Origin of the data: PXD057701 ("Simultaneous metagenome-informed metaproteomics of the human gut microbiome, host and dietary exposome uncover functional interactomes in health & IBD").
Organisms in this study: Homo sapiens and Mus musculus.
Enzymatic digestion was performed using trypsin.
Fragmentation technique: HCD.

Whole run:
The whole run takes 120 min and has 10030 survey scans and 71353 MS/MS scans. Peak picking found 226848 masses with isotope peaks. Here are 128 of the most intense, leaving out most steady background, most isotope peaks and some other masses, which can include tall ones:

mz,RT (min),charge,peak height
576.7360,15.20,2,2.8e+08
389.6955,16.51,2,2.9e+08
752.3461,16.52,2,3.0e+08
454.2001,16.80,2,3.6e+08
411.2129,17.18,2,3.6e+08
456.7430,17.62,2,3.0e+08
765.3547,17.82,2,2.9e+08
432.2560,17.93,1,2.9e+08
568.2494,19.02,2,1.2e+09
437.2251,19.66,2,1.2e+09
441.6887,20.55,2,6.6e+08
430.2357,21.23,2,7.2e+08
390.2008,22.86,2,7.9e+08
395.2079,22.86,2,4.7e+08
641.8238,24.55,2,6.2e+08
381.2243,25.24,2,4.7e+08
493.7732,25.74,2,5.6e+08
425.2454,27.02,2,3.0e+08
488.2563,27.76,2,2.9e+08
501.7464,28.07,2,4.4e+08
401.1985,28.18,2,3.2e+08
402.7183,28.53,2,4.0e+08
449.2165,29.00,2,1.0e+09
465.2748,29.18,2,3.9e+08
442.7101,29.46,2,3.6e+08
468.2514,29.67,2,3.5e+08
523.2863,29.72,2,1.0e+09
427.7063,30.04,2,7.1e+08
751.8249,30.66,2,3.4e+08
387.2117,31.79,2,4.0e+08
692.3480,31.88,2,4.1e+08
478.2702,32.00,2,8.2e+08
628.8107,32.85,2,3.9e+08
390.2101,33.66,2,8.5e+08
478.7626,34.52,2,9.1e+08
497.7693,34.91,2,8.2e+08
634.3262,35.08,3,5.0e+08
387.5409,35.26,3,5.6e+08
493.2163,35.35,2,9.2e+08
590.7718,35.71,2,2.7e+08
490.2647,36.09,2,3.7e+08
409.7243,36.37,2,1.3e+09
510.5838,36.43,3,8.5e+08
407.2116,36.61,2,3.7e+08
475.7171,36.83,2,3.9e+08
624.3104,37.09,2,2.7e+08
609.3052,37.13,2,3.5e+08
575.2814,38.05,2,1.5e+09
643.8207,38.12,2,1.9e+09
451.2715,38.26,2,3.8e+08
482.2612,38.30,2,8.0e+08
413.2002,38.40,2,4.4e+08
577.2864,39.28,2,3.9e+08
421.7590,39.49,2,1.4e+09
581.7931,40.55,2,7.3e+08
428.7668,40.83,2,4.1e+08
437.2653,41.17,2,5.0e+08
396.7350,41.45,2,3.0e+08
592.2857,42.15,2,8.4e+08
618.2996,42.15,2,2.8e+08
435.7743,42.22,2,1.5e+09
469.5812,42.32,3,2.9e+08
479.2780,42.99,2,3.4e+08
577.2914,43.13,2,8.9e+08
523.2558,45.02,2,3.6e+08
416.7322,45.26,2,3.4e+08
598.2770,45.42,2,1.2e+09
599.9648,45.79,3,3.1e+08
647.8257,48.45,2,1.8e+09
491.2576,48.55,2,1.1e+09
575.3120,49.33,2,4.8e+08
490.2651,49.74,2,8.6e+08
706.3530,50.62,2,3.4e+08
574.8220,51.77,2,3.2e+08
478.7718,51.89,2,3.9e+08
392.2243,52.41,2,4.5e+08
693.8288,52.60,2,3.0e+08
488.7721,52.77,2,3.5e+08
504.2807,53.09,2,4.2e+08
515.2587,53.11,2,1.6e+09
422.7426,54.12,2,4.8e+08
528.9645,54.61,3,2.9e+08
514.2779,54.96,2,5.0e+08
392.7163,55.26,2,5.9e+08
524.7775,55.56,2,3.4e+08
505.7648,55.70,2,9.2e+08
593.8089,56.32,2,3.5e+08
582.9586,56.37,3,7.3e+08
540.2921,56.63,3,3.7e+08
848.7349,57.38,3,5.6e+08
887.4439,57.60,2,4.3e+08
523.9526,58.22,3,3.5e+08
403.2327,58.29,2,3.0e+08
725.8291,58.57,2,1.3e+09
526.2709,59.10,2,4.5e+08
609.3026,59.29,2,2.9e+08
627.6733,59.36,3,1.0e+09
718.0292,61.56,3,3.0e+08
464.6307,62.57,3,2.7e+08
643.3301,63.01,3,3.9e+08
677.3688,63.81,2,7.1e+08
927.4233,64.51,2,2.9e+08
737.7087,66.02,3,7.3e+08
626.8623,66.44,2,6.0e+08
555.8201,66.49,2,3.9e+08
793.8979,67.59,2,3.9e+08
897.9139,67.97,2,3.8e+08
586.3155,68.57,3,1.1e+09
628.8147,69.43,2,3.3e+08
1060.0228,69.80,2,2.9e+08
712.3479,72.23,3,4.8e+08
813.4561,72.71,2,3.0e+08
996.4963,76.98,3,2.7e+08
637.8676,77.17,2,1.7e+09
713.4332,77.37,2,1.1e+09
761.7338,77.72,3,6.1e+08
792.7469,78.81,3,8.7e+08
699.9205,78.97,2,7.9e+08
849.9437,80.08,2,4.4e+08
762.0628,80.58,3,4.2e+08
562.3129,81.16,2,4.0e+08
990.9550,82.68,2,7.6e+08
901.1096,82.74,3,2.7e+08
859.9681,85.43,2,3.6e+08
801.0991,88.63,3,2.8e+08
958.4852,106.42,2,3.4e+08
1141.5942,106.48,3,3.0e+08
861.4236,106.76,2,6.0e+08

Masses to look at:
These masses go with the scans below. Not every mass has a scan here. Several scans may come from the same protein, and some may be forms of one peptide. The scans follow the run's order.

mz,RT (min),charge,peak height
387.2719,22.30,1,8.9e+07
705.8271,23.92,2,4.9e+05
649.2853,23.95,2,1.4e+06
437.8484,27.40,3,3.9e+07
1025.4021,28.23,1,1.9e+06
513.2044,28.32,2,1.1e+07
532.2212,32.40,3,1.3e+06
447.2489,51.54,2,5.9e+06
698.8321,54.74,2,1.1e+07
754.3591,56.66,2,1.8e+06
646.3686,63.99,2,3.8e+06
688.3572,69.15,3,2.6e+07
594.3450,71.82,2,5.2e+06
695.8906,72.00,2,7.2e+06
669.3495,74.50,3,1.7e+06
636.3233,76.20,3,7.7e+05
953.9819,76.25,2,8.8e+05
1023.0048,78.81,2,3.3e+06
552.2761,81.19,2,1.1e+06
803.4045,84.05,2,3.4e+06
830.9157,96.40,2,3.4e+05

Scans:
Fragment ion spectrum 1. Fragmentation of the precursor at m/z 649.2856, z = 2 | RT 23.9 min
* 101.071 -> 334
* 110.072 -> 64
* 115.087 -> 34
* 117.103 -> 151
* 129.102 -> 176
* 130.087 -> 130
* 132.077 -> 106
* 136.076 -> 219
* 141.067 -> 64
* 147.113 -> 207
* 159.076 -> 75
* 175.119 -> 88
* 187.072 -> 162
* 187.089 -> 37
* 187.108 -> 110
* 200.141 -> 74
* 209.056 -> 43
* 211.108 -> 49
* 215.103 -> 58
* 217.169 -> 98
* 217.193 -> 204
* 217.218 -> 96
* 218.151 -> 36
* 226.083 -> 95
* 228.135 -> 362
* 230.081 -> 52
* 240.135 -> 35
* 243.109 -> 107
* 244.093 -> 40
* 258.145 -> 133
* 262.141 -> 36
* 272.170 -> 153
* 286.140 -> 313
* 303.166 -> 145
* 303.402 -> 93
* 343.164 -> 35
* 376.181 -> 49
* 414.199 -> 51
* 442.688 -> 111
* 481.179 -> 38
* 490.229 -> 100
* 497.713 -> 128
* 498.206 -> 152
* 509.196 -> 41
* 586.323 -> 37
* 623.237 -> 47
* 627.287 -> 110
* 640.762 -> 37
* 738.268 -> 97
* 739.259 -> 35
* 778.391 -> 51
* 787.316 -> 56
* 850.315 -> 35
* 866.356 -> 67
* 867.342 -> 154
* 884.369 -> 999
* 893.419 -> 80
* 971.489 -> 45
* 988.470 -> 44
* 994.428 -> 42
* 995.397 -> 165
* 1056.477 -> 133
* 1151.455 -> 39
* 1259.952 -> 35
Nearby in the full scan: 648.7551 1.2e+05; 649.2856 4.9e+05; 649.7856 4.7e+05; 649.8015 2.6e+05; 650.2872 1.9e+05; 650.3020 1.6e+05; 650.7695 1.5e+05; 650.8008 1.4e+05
Annotation:
147.113: y(1) +K
262.141: y(2) +D
376.181: y(3) +N
490.229: y(4) +N
627.287: y(5) +H
787.316: y(6) +C[Carbamidomethyl]
884.369: y(7) +P
442.688: y(7)++
187.072: b(2) +AD
286.140: b(3) +V
414.199: b(4) +Q
1151.455: b(10)
129.102: y(1)-H2O
130.087: y(1)-NH3
866.356: y(7)-H2O
867.342: y(7)-NH3
995.397: y(8)-NH3
497.713: y(8)-H2O++
498.206: y(8)-NH3++
159.076: a(2)
258.145: a(3)
187.108: DV-CO internal
200.141: VQ-CO internal
215.103: DV internal
228.135: VQ internal
343.164: DVQ internal
481.179: HNND internal
509.196: PC[Carbamidomethyl]HN internal
623.237: PC[Carbamidomethyl]HNN internal
738.268: PC[Carbamidomethyl]HNND internal
101.071: immonium Q
110.072: immonium H
Assignment: ADVQPC[Carbamidomethyl]HNNDK
Est. probability: 99%

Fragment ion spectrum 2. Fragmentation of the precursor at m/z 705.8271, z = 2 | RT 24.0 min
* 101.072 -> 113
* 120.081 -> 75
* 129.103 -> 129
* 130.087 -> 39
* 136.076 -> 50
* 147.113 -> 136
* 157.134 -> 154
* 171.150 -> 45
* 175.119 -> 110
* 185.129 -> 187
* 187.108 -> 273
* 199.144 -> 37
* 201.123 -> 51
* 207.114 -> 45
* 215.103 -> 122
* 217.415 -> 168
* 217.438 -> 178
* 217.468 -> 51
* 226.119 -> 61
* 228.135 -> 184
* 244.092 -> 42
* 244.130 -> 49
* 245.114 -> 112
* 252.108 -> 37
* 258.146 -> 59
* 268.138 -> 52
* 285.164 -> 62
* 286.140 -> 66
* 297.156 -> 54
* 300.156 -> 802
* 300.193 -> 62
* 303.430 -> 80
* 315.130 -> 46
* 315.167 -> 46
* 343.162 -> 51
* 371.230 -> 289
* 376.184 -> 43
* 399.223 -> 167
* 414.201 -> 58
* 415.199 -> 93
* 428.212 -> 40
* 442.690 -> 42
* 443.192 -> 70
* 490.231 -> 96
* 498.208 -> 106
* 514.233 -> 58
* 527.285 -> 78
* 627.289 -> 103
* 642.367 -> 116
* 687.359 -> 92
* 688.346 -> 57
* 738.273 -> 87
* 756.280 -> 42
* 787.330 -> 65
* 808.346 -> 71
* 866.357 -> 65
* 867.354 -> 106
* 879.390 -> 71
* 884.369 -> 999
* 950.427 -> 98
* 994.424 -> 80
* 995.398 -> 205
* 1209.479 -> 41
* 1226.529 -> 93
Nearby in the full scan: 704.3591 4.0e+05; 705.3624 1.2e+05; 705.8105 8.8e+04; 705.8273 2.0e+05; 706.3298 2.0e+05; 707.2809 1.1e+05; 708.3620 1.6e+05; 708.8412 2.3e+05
Compared with scan 1, this peptide measures about 113.08 Da heavier. The two peak together, so the shorter may have broken off the longer in the ion source. Recurring here: that scan's y(1), y(3), y(4), y(5), y(6), y(7) and y(7)++. Moved by the same mass: scan 1's b(2) to 300.156 (b(3) here), b(3) to 399.223 (b(4) here), b(4) to 527.285 (b(5) here).
Annotation:
147.113: y(1) +K
376.184: y(3) +ND
490.231: y(4) +N
627.289: y(5) +H
787.330: y(6) +C[Carbamidomethyl]
884.369: y(7) +P
442.690: y(7)++
1226.529: y(10) +DVQ
185.129: b(2) +LA
300.156: b(3) +D
399.223: b(4) +V
527.285: b(5) +Q
129.103: y(1)-H2O
130.087: y(1)-NH3
244.130: y(2)-H2O
245.114: y(2)-NH3
866.357: y(7)-H2O
867.354: y(7)-NH3
994.424: y(8)-H2O
995.398: y(8)-NH3
498.208: y(8)-NH3++
157.134: a(2)
371.230: a(4)
187.108: DV-CO internal
215.103: DV internal
226.119: QP internal
228.135: VQ internal
286.140: ADV internal
343.162: DVQ internal
414.201: ADVQ internal
101.072: immonium Q
Assignment: LADVQPC[Carbamidomethyl]HNNDK
Est. probability: 99%

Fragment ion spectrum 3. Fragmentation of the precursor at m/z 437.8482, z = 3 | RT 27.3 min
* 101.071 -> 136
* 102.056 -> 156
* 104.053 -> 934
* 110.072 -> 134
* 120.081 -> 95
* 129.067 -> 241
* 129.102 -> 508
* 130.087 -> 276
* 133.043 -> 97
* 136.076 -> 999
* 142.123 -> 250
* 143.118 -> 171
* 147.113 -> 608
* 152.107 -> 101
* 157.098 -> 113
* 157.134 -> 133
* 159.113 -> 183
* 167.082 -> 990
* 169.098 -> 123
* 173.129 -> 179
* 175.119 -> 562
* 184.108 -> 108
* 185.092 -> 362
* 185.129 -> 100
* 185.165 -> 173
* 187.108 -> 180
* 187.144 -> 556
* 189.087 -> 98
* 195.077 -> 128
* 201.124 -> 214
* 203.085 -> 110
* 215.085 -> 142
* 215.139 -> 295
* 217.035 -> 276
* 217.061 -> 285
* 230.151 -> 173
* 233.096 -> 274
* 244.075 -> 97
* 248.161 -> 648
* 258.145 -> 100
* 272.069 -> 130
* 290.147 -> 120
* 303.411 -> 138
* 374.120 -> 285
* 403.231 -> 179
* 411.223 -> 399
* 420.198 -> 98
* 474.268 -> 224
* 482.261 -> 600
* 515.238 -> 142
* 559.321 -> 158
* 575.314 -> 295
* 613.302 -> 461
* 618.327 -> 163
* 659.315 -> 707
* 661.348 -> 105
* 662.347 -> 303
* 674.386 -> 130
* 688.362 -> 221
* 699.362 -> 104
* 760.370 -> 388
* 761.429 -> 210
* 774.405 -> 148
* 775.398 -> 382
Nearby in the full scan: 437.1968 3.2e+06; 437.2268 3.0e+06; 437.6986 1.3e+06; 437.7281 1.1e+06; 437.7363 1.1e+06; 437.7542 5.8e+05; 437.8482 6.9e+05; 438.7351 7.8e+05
Annotation:
147.113: y(1) +K
515.238: y(4) +C[Carbamidomethyl]AH
129.102: y(1)-H2O
130.087: y(1)-NH3
272.069: b(2)-NH3
101.071: a(1)
104.053: immonium M
110.072: immonium H
133.043: immonium C(cam)
136.076: immonium Y
Assignment: QC[Carbamidomethyl]VYDMC[Carbamidomethyl]AHK
Est. probability: 60%

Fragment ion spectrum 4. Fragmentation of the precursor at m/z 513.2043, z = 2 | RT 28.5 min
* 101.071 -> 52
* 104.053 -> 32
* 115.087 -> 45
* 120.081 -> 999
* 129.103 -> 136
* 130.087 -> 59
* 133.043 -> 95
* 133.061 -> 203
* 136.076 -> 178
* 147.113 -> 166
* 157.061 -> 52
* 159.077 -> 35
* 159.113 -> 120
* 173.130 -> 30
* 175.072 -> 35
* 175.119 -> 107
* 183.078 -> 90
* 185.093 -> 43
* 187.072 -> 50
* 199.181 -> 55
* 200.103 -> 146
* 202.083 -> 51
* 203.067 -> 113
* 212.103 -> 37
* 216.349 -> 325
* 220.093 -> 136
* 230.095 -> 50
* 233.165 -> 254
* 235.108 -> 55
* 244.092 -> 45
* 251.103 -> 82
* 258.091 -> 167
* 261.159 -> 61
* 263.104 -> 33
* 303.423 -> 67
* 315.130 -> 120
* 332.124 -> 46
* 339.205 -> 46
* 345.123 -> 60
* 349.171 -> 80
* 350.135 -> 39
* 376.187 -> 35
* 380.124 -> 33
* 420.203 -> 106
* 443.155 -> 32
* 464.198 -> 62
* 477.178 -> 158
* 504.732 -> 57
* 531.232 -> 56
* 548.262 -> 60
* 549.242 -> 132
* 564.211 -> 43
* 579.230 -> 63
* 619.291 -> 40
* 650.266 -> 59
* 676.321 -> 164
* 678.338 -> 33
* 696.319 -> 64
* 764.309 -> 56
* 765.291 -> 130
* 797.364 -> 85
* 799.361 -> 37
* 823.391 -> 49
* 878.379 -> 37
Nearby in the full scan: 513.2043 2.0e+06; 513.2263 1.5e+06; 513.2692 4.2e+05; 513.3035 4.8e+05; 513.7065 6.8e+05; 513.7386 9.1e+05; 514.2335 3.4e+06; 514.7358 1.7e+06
Annotation:
133.061: y(1) +N
220.093: y(2) +S
380.124: y(3) +C[Carbamidomethyl]
477.178: y(4) +P
564.211: y(5) +S
200.103: b(2) +AQ
315.130: b(3) +D
202.083: y(2)-H2O
203.067: y(2)-NH3
183.078: b(2)-NH3
332.124: DFS-H2O internal
345.123: SPC[Carbamidomethyl] internal
350.135: DFS internal
101.071: immonium Q
120.081: immonium F
133.043: immonium C(cam)
Assignment: AQDFSPC[Carbamidomethyl]SN
Est. probability: 99%

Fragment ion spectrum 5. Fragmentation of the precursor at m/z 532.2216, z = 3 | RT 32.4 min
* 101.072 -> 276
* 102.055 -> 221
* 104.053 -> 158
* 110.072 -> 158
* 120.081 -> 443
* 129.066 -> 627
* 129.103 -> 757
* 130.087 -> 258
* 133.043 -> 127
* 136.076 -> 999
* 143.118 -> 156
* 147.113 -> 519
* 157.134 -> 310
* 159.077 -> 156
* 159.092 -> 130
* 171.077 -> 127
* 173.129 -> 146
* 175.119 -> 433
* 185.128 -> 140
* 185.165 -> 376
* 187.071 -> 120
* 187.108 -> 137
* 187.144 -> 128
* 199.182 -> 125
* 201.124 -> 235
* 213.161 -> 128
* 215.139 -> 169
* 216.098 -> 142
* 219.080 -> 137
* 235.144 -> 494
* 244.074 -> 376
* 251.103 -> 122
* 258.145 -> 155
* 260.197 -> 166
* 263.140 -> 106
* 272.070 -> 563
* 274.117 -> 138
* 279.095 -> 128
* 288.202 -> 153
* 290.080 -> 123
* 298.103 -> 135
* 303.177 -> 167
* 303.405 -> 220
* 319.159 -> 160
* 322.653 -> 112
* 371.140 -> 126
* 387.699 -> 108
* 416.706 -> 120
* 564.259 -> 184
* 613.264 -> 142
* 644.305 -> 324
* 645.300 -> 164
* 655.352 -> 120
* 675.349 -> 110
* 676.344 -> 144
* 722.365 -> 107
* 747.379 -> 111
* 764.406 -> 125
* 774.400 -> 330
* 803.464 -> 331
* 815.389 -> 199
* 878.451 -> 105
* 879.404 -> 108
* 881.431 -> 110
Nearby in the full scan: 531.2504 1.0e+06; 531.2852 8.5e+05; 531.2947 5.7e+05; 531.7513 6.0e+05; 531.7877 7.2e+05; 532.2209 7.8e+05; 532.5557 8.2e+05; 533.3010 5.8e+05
Annotation:
147.113: y(1) +K
319.159: y(3) +GD
655.352: y(6) +AHK
815.389: y(7) +C[Carbamidomethyl]
272.070: b(2) +[Gln->pyro-Glu]-QC[Carbamidomethyl]
371.140: b(3) +V
129.103: y(1)-H2O
130.087: y(1)-NH3
244.074: a(2)
101.072: immonium Q
104.053: immonium M
110.072: immonium H
133.043: immonium C(cam)
136.076: immonium Y
Assignment: [Gln->pyro-Glu]-QC[Carbamidomethyl]VYDMC[Carbamidomethyl]AHKGDK
Est. probability: 99%

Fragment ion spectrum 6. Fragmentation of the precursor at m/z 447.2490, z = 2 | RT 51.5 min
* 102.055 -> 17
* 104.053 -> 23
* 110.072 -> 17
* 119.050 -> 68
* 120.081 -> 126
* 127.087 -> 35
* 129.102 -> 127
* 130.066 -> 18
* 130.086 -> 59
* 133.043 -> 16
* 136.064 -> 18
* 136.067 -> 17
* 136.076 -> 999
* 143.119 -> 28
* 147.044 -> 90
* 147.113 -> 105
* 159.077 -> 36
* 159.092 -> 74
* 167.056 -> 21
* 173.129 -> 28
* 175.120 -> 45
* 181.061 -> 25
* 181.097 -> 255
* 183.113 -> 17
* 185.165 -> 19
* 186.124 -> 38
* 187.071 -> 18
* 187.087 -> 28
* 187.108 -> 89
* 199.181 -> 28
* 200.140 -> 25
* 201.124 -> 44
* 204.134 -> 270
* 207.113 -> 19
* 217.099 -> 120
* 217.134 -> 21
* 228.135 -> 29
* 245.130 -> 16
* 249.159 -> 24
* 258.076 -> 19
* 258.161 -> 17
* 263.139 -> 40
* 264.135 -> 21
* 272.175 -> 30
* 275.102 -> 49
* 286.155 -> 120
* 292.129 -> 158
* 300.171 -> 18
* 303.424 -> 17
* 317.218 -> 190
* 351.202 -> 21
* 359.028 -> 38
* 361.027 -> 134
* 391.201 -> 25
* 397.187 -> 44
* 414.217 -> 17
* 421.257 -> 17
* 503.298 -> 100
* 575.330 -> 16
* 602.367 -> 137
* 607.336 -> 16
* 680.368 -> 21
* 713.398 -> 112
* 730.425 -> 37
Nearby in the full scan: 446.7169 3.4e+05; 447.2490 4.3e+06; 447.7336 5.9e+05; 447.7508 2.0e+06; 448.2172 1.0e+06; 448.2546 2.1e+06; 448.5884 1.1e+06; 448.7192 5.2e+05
Annotation:
147.113: y(1) +K
204.134: y(2) +G
317.218: y(3) +L
503.298: y(4) +W
602.367: y(5) +V
730.425: y(6) +Q
292.129: b(2) +YQ
391.201: b(3) +V
129.102: y(1)-H2O
130.086: y(1)-NH3
186.124: y(2)-H2O
187.108: y(2)-NH3
713.398: y(6)-NH3
275.102: b(2)-NH3
264.135: a(2)
200.140: QV-CO internal
228.135: QV internal
258.161: VW-CO internal
272.175: WL-CO internal
286.155: VW internal
300.171: WL internal
414.217: QVW internal
136.076: immonium Y
159.092: immonium W
Assignment: YQVWLGK
Est. probability: 99%

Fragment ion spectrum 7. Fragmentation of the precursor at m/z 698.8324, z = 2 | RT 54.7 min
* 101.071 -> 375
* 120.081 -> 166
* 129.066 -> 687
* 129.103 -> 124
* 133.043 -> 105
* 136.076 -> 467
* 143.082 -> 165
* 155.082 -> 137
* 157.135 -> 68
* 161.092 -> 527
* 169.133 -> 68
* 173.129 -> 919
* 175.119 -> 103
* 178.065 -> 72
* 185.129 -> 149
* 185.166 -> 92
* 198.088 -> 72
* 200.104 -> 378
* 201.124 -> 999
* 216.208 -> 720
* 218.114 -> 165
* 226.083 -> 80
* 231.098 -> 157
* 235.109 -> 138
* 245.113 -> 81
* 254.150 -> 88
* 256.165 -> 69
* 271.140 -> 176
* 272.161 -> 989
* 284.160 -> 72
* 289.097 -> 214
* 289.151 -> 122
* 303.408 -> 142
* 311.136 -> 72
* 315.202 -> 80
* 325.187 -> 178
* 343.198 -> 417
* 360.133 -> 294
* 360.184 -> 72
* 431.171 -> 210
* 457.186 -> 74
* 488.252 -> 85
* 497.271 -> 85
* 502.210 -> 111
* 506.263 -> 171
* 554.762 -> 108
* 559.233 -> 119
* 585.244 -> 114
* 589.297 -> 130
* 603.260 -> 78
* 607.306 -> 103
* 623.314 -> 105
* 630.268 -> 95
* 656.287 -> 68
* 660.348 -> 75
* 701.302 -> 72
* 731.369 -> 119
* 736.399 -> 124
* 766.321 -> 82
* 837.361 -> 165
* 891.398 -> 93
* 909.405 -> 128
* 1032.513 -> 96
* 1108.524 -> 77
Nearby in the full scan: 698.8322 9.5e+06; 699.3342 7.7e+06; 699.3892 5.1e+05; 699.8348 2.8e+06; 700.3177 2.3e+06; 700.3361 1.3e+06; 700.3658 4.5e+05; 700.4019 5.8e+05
Annotation:
161.092: y(2) +AA
218.114: y(3) +G
289.151: y(4) +A
360.184: y(5) +A
488.252: y(6) +Q
891.398: y(10)
201.124: b(2) +SL
272.161: b(3) +A
343.198: b(4) +A
506.263: b(5) +Y
607.306: b(6) +T
909.405: b(9) +AAC[Carbamidomethyl]
1108.524: b(11) +QA
143.082: y(2)-H2O
200.104: y(3)-H2O
271.140: y(4)-H2O
254.150: b(3)-H2O
325.187: b(4)-H2O
589.297: b(6)-H2O
731.369: b(8)-H2O
173.129: a(2)
315.202: a(4)
129.066: AG internal
157.135: LA-CO internal
185.129: LA internal
235.109: AY internal
256.165: LAA internal
289.097: C[Carbamidomethyl]Q internal
360.133: AC[Carbamidomethyl]Q internal
431.171: AAC[Carbamidomethyl]Q internal
101.071: immonium Q
133.043: immonium C(cam)
136.076: immonium Y
Assignment: SLAAYTAAC[Carbamidomethyl]QAAGAA
Est. probability: 99%

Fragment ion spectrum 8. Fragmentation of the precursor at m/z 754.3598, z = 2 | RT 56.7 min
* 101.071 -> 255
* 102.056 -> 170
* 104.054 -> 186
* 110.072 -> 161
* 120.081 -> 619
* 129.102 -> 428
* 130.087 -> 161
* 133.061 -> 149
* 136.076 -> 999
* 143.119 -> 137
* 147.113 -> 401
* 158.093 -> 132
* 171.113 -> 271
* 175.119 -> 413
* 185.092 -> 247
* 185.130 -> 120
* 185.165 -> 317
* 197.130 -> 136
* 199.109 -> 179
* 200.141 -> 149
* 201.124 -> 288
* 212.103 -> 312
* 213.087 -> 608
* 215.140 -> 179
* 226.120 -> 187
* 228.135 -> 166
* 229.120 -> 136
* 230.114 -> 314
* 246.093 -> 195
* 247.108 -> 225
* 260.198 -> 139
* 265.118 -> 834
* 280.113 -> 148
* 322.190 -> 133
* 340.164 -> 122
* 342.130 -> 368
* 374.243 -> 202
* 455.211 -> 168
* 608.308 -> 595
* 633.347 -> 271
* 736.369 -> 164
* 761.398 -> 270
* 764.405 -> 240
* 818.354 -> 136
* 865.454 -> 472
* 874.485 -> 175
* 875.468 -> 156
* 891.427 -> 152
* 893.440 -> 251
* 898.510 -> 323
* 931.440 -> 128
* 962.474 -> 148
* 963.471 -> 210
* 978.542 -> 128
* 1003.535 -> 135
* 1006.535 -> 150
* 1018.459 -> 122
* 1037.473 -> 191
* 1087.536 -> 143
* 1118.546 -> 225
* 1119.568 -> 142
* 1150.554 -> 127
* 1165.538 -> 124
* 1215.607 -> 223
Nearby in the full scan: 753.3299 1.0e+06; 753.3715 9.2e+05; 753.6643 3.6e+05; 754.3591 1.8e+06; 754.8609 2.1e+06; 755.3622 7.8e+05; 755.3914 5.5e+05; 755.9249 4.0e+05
Annotation:
147.113: y(1) +K
260.198: y(2) +L
374.243: y(3) +N
633.347: y(5) +C[Carbamidomethyl]V
761.398: y(6) +Q
874.485: y(7) +L
1003.535: y(8) +E
1118.546: y(9) +D
1215.607: y(10) +P
608.308: y(10)++
129.102: y(1)-H2O
130.087: y(1)-NH3
102.056: a(1)
265.118: a(2)
342.130: PDE internal
101.071: immonium Q
136.076: immonium Y
Assignment: EYPDELQC[Carbamidomethyl]VNLK
Est. probability: 99%

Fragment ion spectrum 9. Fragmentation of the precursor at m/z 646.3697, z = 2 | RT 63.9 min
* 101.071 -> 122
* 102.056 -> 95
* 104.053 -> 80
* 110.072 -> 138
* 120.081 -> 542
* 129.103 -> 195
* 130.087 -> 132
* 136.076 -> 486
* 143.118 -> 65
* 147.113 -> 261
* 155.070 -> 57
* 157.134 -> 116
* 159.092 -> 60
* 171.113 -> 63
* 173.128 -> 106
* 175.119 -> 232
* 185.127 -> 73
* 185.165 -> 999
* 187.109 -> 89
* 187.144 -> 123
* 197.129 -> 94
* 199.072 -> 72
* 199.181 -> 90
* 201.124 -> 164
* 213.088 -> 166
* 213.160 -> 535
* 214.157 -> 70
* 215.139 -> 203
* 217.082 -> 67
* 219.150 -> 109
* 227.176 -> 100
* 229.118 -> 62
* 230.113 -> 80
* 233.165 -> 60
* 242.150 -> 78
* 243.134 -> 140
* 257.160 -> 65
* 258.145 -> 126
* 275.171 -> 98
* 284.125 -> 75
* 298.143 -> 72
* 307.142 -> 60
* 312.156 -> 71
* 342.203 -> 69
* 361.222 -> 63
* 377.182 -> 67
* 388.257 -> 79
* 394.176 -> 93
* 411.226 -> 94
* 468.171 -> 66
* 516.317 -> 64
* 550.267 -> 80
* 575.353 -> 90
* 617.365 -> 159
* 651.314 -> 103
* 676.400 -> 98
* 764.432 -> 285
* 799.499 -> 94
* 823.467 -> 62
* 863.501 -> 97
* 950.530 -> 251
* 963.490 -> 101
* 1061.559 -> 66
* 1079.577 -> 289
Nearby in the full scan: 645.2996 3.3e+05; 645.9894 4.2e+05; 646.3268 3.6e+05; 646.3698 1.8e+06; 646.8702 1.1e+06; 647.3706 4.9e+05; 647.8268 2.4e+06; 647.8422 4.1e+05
Annotation:
147.113: y(1) +K
275.171: y(2) +Q
388.257: y(3) +I
516.317: y(4) +Q
617.365: y(5) +T
764.432: y(6) +F
863.501: y(7) +V
950.530: y(8) +S
1079.577: y(9) +E
213.160: b(2) +VL
342.203: b(3) +E
129.103: y(1)-H2O
130.087: y(1)-NH3
257.160: y(2)-H2O
258.145: y(2)-NH3
1061.559: y(9)-H2O
411.226: b(4)-H2O
185.165: a(2)
187.109: SV internal
199.072: ES-H2O internal
214.157: QI-CO internal
215.139: LE-CO internal
217.082: ES internal
230.113: TQ internal
242.150: QI internal
243.134: LE internal
377.182: FTQ internal
101.071: immonium Q
102.056: immonium E
120.081: immonium F
Assignment: VLESVFTQIQK
Est. probability: 99%

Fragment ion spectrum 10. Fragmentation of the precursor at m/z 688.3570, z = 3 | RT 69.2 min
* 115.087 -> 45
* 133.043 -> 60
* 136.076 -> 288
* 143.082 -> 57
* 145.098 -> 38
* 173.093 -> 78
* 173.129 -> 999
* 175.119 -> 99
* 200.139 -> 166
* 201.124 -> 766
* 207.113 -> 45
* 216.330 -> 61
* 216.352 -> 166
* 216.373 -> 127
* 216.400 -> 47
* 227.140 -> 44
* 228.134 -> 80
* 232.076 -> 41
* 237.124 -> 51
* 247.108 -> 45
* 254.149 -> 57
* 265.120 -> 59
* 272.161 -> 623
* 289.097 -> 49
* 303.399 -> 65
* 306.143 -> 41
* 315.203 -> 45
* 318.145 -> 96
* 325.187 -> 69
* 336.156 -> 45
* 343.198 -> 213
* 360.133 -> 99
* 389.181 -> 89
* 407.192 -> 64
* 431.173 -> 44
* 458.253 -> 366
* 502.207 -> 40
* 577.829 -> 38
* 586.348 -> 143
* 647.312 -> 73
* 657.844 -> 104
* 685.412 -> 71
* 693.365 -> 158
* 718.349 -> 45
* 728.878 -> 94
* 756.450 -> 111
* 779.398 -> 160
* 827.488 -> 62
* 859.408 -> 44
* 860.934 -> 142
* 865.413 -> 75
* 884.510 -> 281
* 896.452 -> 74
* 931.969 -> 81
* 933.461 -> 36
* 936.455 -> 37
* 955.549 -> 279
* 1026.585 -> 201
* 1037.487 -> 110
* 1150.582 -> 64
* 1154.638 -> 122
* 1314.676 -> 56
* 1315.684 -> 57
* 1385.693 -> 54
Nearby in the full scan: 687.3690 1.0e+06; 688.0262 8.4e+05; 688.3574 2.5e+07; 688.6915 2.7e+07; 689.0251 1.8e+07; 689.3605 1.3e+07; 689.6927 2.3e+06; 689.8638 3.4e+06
Relative to scan 7, this peptide measures about 666.40 Da heavier. Recurring here: scan 7's b(2), b(3) and b(4). Moved by the same mass: scan 7's y(2) to 827.488 (y(7) here), y(3) to 884.510 (y(8) here), y(4) to 955.549 (y(9) here), y(5) to 1026.585 (y(10) here), y(6) to 1154.638 (y(11) here).
Annotation:
175.119: y(1) +R
458.253: y(3) +PW
586.348: y(4) +K
685.412: y(5) +V
756.450: y(6) +A
827.488: y(7) +A
884.510: y(8) +G
955.549: y(9) +A
1026.585: y(10) +A
1154.638: y(11) +Q
577.829: y(11)++
1314.676: y(12) +C[Carbamidomethyl]
657.844: y(12)++
693.365: y(13)++ +A
728.878: y(14)++ +A
779.398: y(15)++ +T
860.934: y(16)++ +Y
896.452: y(17)++ +A
931.969: y(18)++ +A
201.124: b(2) +SL
272.161: b(3) +A
343.198: b(4) +A
1037.487: b(10)
254.149: b(3)-H2O
325.187: b(4)-H2O
936.455: b(19)-NH3++
173.129: a(2)
315.203: a(4)
115.087: AA-CO internal
143.082: AA internal
145.098: TA-CO internal
173.093: TA internal
232.076: AC[Carbamidomethyl] internal
237.124: YT-CO internal
247.108: YT-H2O internal
265.120: YT internal
289.097: C[Carbamidomethyl]Q internal
306.143: AAY internal
318.145: AYT-H2O internal
336.156: AYT internal
360.133: AC[Carbamidomethyl]Q internal
407.192: AAYT internal
431.173: AAC[Carbamidomethyl]Q internal
133.043: immonium C(cam)
136.076: immonium Y
1315.684: y(12) M+1
Assignment: SLAAYTAAC[Carbamidomethyl]QAAGAAVKPWR
Est. probability: 99%

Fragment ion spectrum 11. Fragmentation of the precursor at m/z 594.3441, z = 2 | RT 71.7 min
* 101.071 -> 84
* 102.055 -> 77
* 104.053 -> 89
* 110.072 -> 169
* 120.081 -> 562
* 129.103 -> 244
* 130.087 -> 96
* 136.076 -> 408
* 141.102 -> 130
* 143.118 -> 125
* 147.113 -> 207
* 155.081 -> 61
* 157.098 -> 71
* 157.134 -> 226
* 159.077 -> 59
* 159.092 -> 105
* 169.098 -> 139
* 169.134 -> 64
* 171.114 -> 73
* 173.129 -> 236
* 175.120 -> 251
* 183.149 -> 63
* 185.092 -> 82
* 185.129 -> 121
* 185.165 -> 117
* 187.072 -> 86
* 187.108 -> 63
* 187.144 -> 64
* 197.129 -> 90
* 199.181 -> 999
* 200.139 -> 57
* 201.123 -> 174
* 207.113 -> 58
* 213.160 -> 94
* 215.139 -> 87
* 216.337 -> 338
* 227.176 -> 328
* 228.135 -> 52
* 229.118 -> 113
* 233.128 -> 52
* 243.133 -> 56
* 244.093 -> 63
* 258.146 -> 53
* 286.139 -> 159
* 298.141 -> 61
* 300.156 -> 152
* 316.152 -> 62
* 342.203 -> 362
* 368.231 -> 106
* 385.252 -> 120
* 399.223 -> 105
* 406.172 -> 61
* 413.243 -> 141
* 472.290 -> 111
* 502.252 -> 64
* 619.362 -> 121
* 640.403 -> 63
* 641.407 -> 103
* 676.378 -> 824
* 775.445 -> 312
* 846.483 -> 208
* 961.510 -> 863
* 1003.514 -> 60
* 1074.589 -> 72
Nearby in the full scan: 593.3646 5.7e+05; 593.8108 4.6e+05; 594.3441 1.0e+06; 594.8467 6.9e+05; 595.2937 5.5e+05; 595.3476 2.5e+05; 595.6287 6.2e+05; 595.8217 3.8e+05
Annotation:
175.120: y(1) +R
385.252: y(3) +PL
472.290: y(4) +S
619.362: y(5) +F
676.378: y(6) +G
775.445: y(7) +V
846.483: y(8) +A
961.510: y(9) +D
1074.589: y(10) +I
227.176: b(2) +LI
342.203: b(3) +D
413.243: b(4) +A
368.231: y(3)-NH3
199.181: a(2)
129.103: VG-CO internal
143.118: AV-CO internal
157.098: VG internal
159.077: DA-CO internal
171.114: AV internal
185.092: SP internal
187.072: DA internal
201.123: ID-CO internal
228.135: AVG internal
229.118: ID internal
286.139: DAV internal
300.156: IDA internal
399.223: IDAV internal
120.081: immonium F
Assignment: LIDAVGFSPLR
Est. probability: 99%

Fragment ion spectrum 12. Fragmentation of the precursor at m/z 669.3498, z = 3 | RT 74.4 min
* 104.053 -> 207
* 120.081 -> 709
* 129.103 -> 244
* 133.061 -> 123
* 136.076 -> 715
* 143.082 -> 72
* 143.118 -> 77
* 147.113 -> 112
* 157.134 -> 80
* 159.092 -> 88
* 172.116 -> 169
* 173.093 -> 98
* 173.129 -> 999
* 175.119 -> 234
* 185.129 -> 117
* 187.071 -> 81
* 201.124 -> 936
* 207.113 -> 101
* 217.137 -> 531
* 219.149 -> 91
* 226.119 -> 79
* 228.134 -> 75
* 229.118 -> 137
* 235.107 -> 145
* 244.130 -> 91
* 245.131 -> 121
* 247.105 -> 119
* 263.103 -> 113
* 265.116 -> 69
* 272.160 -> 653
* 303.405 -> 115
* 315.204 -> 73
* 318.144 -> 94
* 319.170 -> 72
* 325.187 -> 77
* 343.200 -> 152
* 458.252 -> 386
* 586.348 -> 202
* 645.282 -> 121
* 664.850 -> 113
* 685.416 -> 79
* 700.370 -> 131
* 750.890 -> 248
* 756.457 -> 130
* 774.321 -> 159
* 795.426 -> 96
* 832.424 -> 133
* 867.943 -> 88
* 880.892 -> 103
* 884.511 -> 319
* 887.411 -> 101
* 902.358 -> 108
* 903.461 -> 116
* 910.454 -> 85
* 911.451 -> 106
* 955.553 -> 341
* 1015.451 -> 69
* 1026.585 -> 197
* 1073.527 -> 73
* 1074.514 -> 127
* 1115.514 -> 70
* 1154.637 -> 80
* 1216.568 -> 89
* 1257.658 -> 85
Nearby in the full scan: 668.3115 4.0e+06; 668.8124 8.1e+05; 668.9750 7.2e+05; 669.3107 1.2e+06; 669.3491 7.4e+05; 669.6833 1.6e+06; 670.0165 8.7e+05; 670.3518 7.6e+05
Compared with scan 10, this peptide measures about 57.02 Da lighter. The peaks in common include scan 10's y(3), y(4), y(5), y(6), y(8), y(9), y(10) and y(11). Shifted by that mass, divided by the ion's charge: that scan's y(12) to 1257.658, y(13)++ to 664.850, y(14)++ to 700.370, y(15)++ to 750.890, y(16)++ to 832.424.
Annotation:
175.119: y(1) +R
458.252: y(3) +PW
586.348: y(4) +K
685.416: y(5) +V
756.457: y(6) +A
884.511: y(8) +GA
955.553: y(9) +A
1026.585: y(10) +A
1154.637: y(11) +Q
1257.658: y(12) +C
664.850: y(13)++ +A
700.370: y(14)++ +A
750.890: y(15)++ +T
832.424: y(16)++ +Y
867.943: y(17)++ +A
903.461: y(18)++ +A
201.124: b(2) +SL
272.160: b(3) +A
343.200: b(4) +A
325.187: b(4)-H2O
173.129: a(2)
315.204: a(4)
143.082: AA internal
157.134: LA-CO internal
173.093: TA internal
185.129: LA internal
207.113: AY-CO internal
226.119: TAA-H2O internal
235.107: AY internal
244.130: TAA internal
136.076: immonium Y
159.092: immonium W
Assignment: SLAAYTAACQAAGAAVKPWR
Est. probability: 99%

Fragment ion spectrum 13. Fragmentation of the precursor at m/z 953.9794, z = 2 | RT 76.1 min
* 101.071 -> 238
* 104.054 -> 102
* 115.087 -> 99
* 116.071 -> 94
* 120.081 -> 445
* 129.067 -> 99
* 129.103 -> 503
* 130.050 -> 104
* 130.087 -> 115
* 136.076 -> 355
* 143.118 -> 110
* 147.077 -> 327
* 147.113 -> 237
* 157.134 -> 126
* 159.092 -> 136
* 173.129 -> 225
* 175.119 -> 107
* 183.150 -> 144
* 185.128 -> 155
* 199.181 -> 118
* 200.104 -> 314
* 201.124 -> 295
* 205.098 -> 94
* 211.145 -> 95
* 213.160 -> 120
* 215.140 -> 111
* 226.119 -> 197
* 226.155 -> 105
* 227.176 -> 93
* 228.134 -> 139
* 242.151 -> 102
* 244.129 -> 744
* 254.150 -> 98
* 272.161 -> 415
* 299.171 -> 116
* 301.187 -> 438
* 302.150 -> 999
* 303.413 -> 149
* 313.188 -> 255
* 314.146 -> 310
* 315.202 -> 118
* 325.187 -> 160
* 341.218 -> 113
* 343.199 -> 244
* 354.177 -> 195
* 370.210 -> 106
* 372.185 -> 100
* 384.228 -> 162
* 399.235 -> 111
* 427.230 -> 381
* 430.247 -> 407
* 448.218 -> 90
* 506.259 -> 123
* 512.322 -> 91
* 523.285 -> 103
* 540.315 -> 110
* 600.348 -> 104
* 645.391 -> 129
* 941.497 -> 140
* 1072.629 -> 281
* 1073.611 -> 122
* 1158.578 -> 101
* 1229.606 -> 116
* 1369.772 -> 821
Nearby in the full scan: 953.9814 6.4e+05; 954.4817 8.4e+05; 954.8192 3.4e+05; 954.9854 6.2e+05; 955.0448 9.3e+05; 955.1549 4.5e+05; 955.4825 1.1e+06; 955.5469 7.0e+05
Compared with scan 12, this peptide measures about 99.08 Da lighter. The peaks in common include that scan's b(2), b(3) and b(4). Shifted by that mass: scan 12's y(12) to 1158.578 (y(11) here).
Annotation:
205.098: y(1) +W
302.150: y(2) +P
430.247: y(3) +K
600.348: y(5) +AV
1158.578: y(11)
1229.606: y(12) +A
201.124: b(2) +SL
272.161: b(3) +A
343.199: b(4) +A
506.259: b(5) +Y
427.230: y(9)-NH3++
254.150: b(3)-H2O
325.187: b(4)-H2O
173.129: a(2)
315.202: a(4)
200.104: AAG internal
226.119: TAA-H2O internal
242.151: AAV internal
244.129: TAA internal
299.171: GAAV internal
101.071: immonium Q
136.076: immonium Y
159.092: immonium W
Assignment: SLAAYTAAC[Carbamidomethyl]QAAGAAVKPW
Est. probability: 99%

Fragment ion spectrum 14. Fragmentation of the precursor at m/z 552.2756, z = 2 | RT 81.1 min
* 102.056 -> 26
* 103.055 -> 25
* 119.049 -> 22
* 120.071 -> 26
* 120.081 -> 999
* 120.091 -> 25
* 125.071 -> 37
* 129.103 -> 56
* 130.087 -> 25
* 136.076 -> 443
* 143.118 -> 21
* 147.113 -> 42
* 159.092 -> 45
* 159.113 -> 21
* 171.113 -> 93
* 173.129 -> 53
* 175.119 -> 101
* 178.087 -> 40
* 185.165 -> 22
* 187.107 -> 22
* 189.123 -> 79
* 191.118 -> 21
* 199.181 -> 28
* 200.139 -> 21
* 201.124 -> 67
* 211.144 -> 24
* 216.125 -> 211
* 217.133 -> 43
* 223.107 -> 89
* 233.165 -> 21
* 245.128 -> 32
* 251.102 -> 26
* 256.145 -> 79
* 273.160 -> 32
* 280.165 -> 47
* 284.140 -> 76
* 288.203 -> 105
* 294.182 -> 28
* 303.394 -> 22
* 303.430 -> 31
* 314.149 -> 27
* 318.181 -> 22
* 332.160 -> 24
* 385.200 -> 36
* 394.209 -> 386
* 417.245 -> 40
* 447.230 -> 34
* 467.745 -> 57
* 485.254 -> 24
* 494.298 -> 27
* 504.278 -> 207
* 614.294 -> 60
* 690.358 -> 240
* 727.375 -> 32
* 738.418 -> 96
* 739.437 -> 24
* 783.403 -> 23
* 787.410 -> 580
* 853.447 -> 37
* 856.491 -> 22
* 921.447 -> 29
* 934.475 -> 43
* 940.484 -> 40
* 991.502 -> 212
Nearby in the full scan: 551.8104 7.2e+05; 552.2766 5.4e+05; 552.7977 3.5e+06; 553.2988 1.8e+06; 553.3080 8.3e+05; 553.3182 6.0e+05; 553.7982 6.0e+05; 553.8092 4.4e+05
Annotation:
147.113: y(1) +K
294.182: y(2) +F
494.298: y(4) +SI
738.418: y(6) +PF
853.447: y(7) +D
940.484: y(8) +S
251.102: b(2) +YS
129.103: y(1)-H2O
130.087: y(1)-NH3
223.107: a(2)
314.149: PFS-H2O internal
332.160: PFS internal
120.081: immonium F
136.076: immonium Y
Assignment: YSDPFSIFK
Est. probability: 80%

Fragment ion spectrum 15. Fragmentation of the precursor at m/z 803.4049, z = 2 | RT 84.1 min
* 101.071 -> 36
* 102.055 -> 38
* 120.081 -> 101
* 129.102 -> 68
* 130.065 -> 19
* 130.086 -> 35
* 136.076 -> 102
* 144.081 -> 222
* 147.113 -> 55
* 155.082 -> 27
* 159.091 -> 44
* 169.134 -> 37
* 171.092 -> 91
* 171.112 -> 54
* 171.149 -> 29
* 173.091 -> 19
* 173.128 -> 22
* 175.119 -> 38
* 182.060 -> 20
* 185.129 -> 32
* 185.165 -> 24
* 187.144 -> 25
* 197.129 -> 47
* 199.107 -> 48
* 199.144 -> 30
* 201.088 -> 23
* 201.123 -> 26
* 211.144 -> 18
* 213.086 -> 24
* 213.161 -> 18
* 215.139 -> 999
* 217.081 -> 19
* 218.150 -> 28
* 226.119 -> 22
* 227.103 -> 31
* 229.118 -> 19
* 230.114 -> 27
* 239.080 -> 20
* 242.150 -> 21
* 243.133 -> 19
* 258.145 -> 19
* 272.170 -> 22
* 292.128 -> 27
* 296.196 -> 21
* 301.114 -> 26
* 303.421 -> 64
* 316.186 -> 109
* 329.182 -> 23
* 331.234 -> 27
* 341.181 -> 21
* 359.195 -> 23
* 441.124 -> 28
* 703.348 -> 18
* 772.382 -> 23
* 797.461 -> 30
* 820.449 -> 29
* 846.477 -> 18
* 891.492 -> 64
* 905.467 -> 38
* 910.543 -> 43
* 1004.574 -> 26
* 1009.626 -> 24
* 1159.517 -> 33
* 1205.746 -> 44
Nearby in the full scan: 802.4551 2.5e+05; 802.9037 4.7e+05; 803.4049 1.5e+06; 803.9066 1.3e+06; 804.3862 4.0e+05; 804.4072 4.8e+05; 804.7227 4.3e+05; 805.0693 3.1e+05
Annotation:
215.139: y(2) +PV
316.186: y(3) +T
171.112: b(2) +LG
258.145: b(3) +S
359.195: b(4) +T
703.348: b(7) +C[Carbamidomethyl]LA
197.129: y(2)-H2O
341.181: b(4)-H2O
1159.517: b(12)-H2O
329.182: LASG internal
159.091: immonium W
Assignment: LGSTC[Carbamidomethyl]LASGWGSITPV
Est. probability: 80%

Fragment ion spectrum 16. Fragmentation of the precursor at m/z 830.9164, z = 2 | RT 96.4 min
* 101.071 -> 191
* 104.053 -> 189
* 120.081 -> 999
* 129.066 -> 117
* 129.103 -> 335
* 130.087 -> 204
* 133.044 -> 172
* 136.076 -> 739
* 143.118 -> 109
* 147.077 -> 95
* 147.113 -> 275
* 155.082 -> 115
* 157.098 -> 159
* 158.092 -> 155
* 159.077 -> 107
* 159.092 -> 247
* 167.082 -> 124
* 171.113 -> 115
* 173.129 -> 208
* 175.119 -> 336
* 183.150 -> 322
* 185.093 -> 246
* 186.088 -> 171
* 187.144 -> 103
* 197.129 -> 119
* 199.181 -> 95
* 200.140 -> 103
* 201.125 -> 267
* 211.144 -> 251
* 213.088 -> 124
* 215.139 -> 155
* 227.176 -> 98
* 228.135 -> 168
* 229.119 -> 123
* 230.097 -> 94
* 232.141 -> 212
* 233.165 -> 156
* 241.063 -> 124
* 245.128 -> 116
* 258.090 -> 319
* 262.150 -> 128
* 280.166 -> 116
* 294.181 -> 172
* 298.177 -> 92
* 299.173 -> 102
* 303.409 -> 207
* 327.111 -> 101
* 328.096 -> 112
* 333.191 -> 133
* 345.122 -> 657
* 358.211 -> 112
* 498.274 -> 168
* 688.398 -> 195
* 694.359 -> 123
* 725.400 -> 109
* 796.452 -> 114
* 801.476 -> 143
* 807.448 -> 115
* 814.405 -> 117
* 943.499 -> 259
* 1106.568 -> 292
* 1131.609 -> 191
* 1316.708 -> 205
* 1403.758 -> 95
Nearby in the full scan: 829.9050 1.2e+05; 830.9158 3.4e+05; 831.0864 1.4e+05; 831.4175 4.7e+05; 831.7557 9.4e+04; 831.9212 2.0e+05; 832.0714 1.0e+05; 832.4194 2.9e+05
Annotation:
147.113: y(1) +K
294.181: y(2) +F
498.274: y(4) +GF
725.400: y(6) +NI
943.499: y(8) +FA
1106.568: y(9) +Y
1316.708: y(11) +PI
1403.758: y(12) +S
258.090: b(2) +C[Carbamidomethyl]P
345.122: b(3) +S
129.103: y(1)-H2O
130.087: y(1)-NH3
327.111: b(3)-H2O
133.044: a(1)
230.097: a(2)
280.166: SPI-H2O internal
298.177: SPI internal
299.173: ANI internal
120.081: immonium F
136.076: immonium Y
Assignment: C[Carbamidomethyl]PSPIYFANIGFFK
Est. probability: 99%

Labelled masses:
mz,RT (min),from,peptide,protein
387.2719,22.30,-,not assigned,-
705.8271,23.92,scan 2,LADVQPC[Carbamidomethyl]HNNDK,Fcgbp
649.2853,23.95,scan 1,ADVQPC[Carbamidomethyl]HNNDK,Fcgbp
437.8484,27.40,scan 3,QC[Carbamidomethyl]VYDMC[Carbamidomethyl]AHK (uncertain),"Fcgbp, if the peptide is right"
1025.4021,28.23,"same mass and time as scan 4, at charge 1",AQDFSPC[Carbamidomethyl]SN,Fcgbp
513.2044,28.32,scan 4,AQDFSPC[Carbamidomethyl]SN,Fcgbp
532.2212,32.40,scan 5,[Gln->pyro-Glu]-QC[Carbamidomethyl]VYDMC[Carbamidomethyl]AHKGDK,Fcgbp
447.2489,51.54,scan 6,YQVWLGK,Klk1 (or a close relative)
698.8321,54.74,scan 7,SLAAYTAAC[Carbamidomethyl]QAAGAA,Fcgbp
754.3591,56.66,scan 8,EYPDELQC[Carbamidomethyl]VNLK,Klk1
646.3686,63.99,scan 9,VLESVFTQIQK,Slc26a3
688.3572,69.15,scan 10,SLAAYTAAC[Carbamidomethyl]QAAGAAVKPWR,Fcgbp
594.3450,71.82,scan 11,LIDAVGFSPLR,Slc26a3
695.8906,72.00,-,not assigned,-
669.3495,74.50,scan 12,SLAAYTAACQAAGAAVKPWR,Fcgbp
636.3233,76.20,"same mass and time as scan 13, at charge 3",SLAAYTAAC[Carbamidomethyl]QAAGAAVKPW,Fcgbp
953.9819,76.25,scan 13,SLAAYTAAC[Carbamidomethyl]QAAGAAVKPW,Fcgbp
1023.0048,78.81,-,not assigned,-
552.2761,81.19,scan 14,YSDPFSIFK (uncertain),"Slc26a3, if the peptide is right"
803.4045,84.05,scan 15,LGSTC[Carbamidomethyl]LASGWGSITPV (uncertain),"Klk1 (or a close relative), if the peptide is right"
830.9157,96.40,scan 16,C[Carbamidomethyl]PSPIYFANIGFFK,Slc26a3

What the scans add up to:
- Scans 1, 2, 4, 5, 7, 10, 12 and 13: 7 peptides of Mucin-2 (Fcgbp, E9Q9C6, Mus musculus). These scans cover residues 2253-2265, 2271-2290, 2456-2467 and 2575-2583 of its 2583 residues. Scan 3 may belong here too.
- Scans 6 and 8: 2 peptides of Kallikrein-1 (Klk1, P15947, Mus musculus). These scans cover residues 71-77 and 166-177 of its 261 residues. 1 of the peptides could also come from a close relative. Scan 15 may belong here too.
- Scans 9, 11 and 16: 3 peptides of Chloride anion exchanger (Slc26a3, Q9WVC8, Mus musculus). These scans cover residues 239-249, 533-546 and 549-559 of its 757 residues. Scan 14 may belong here too.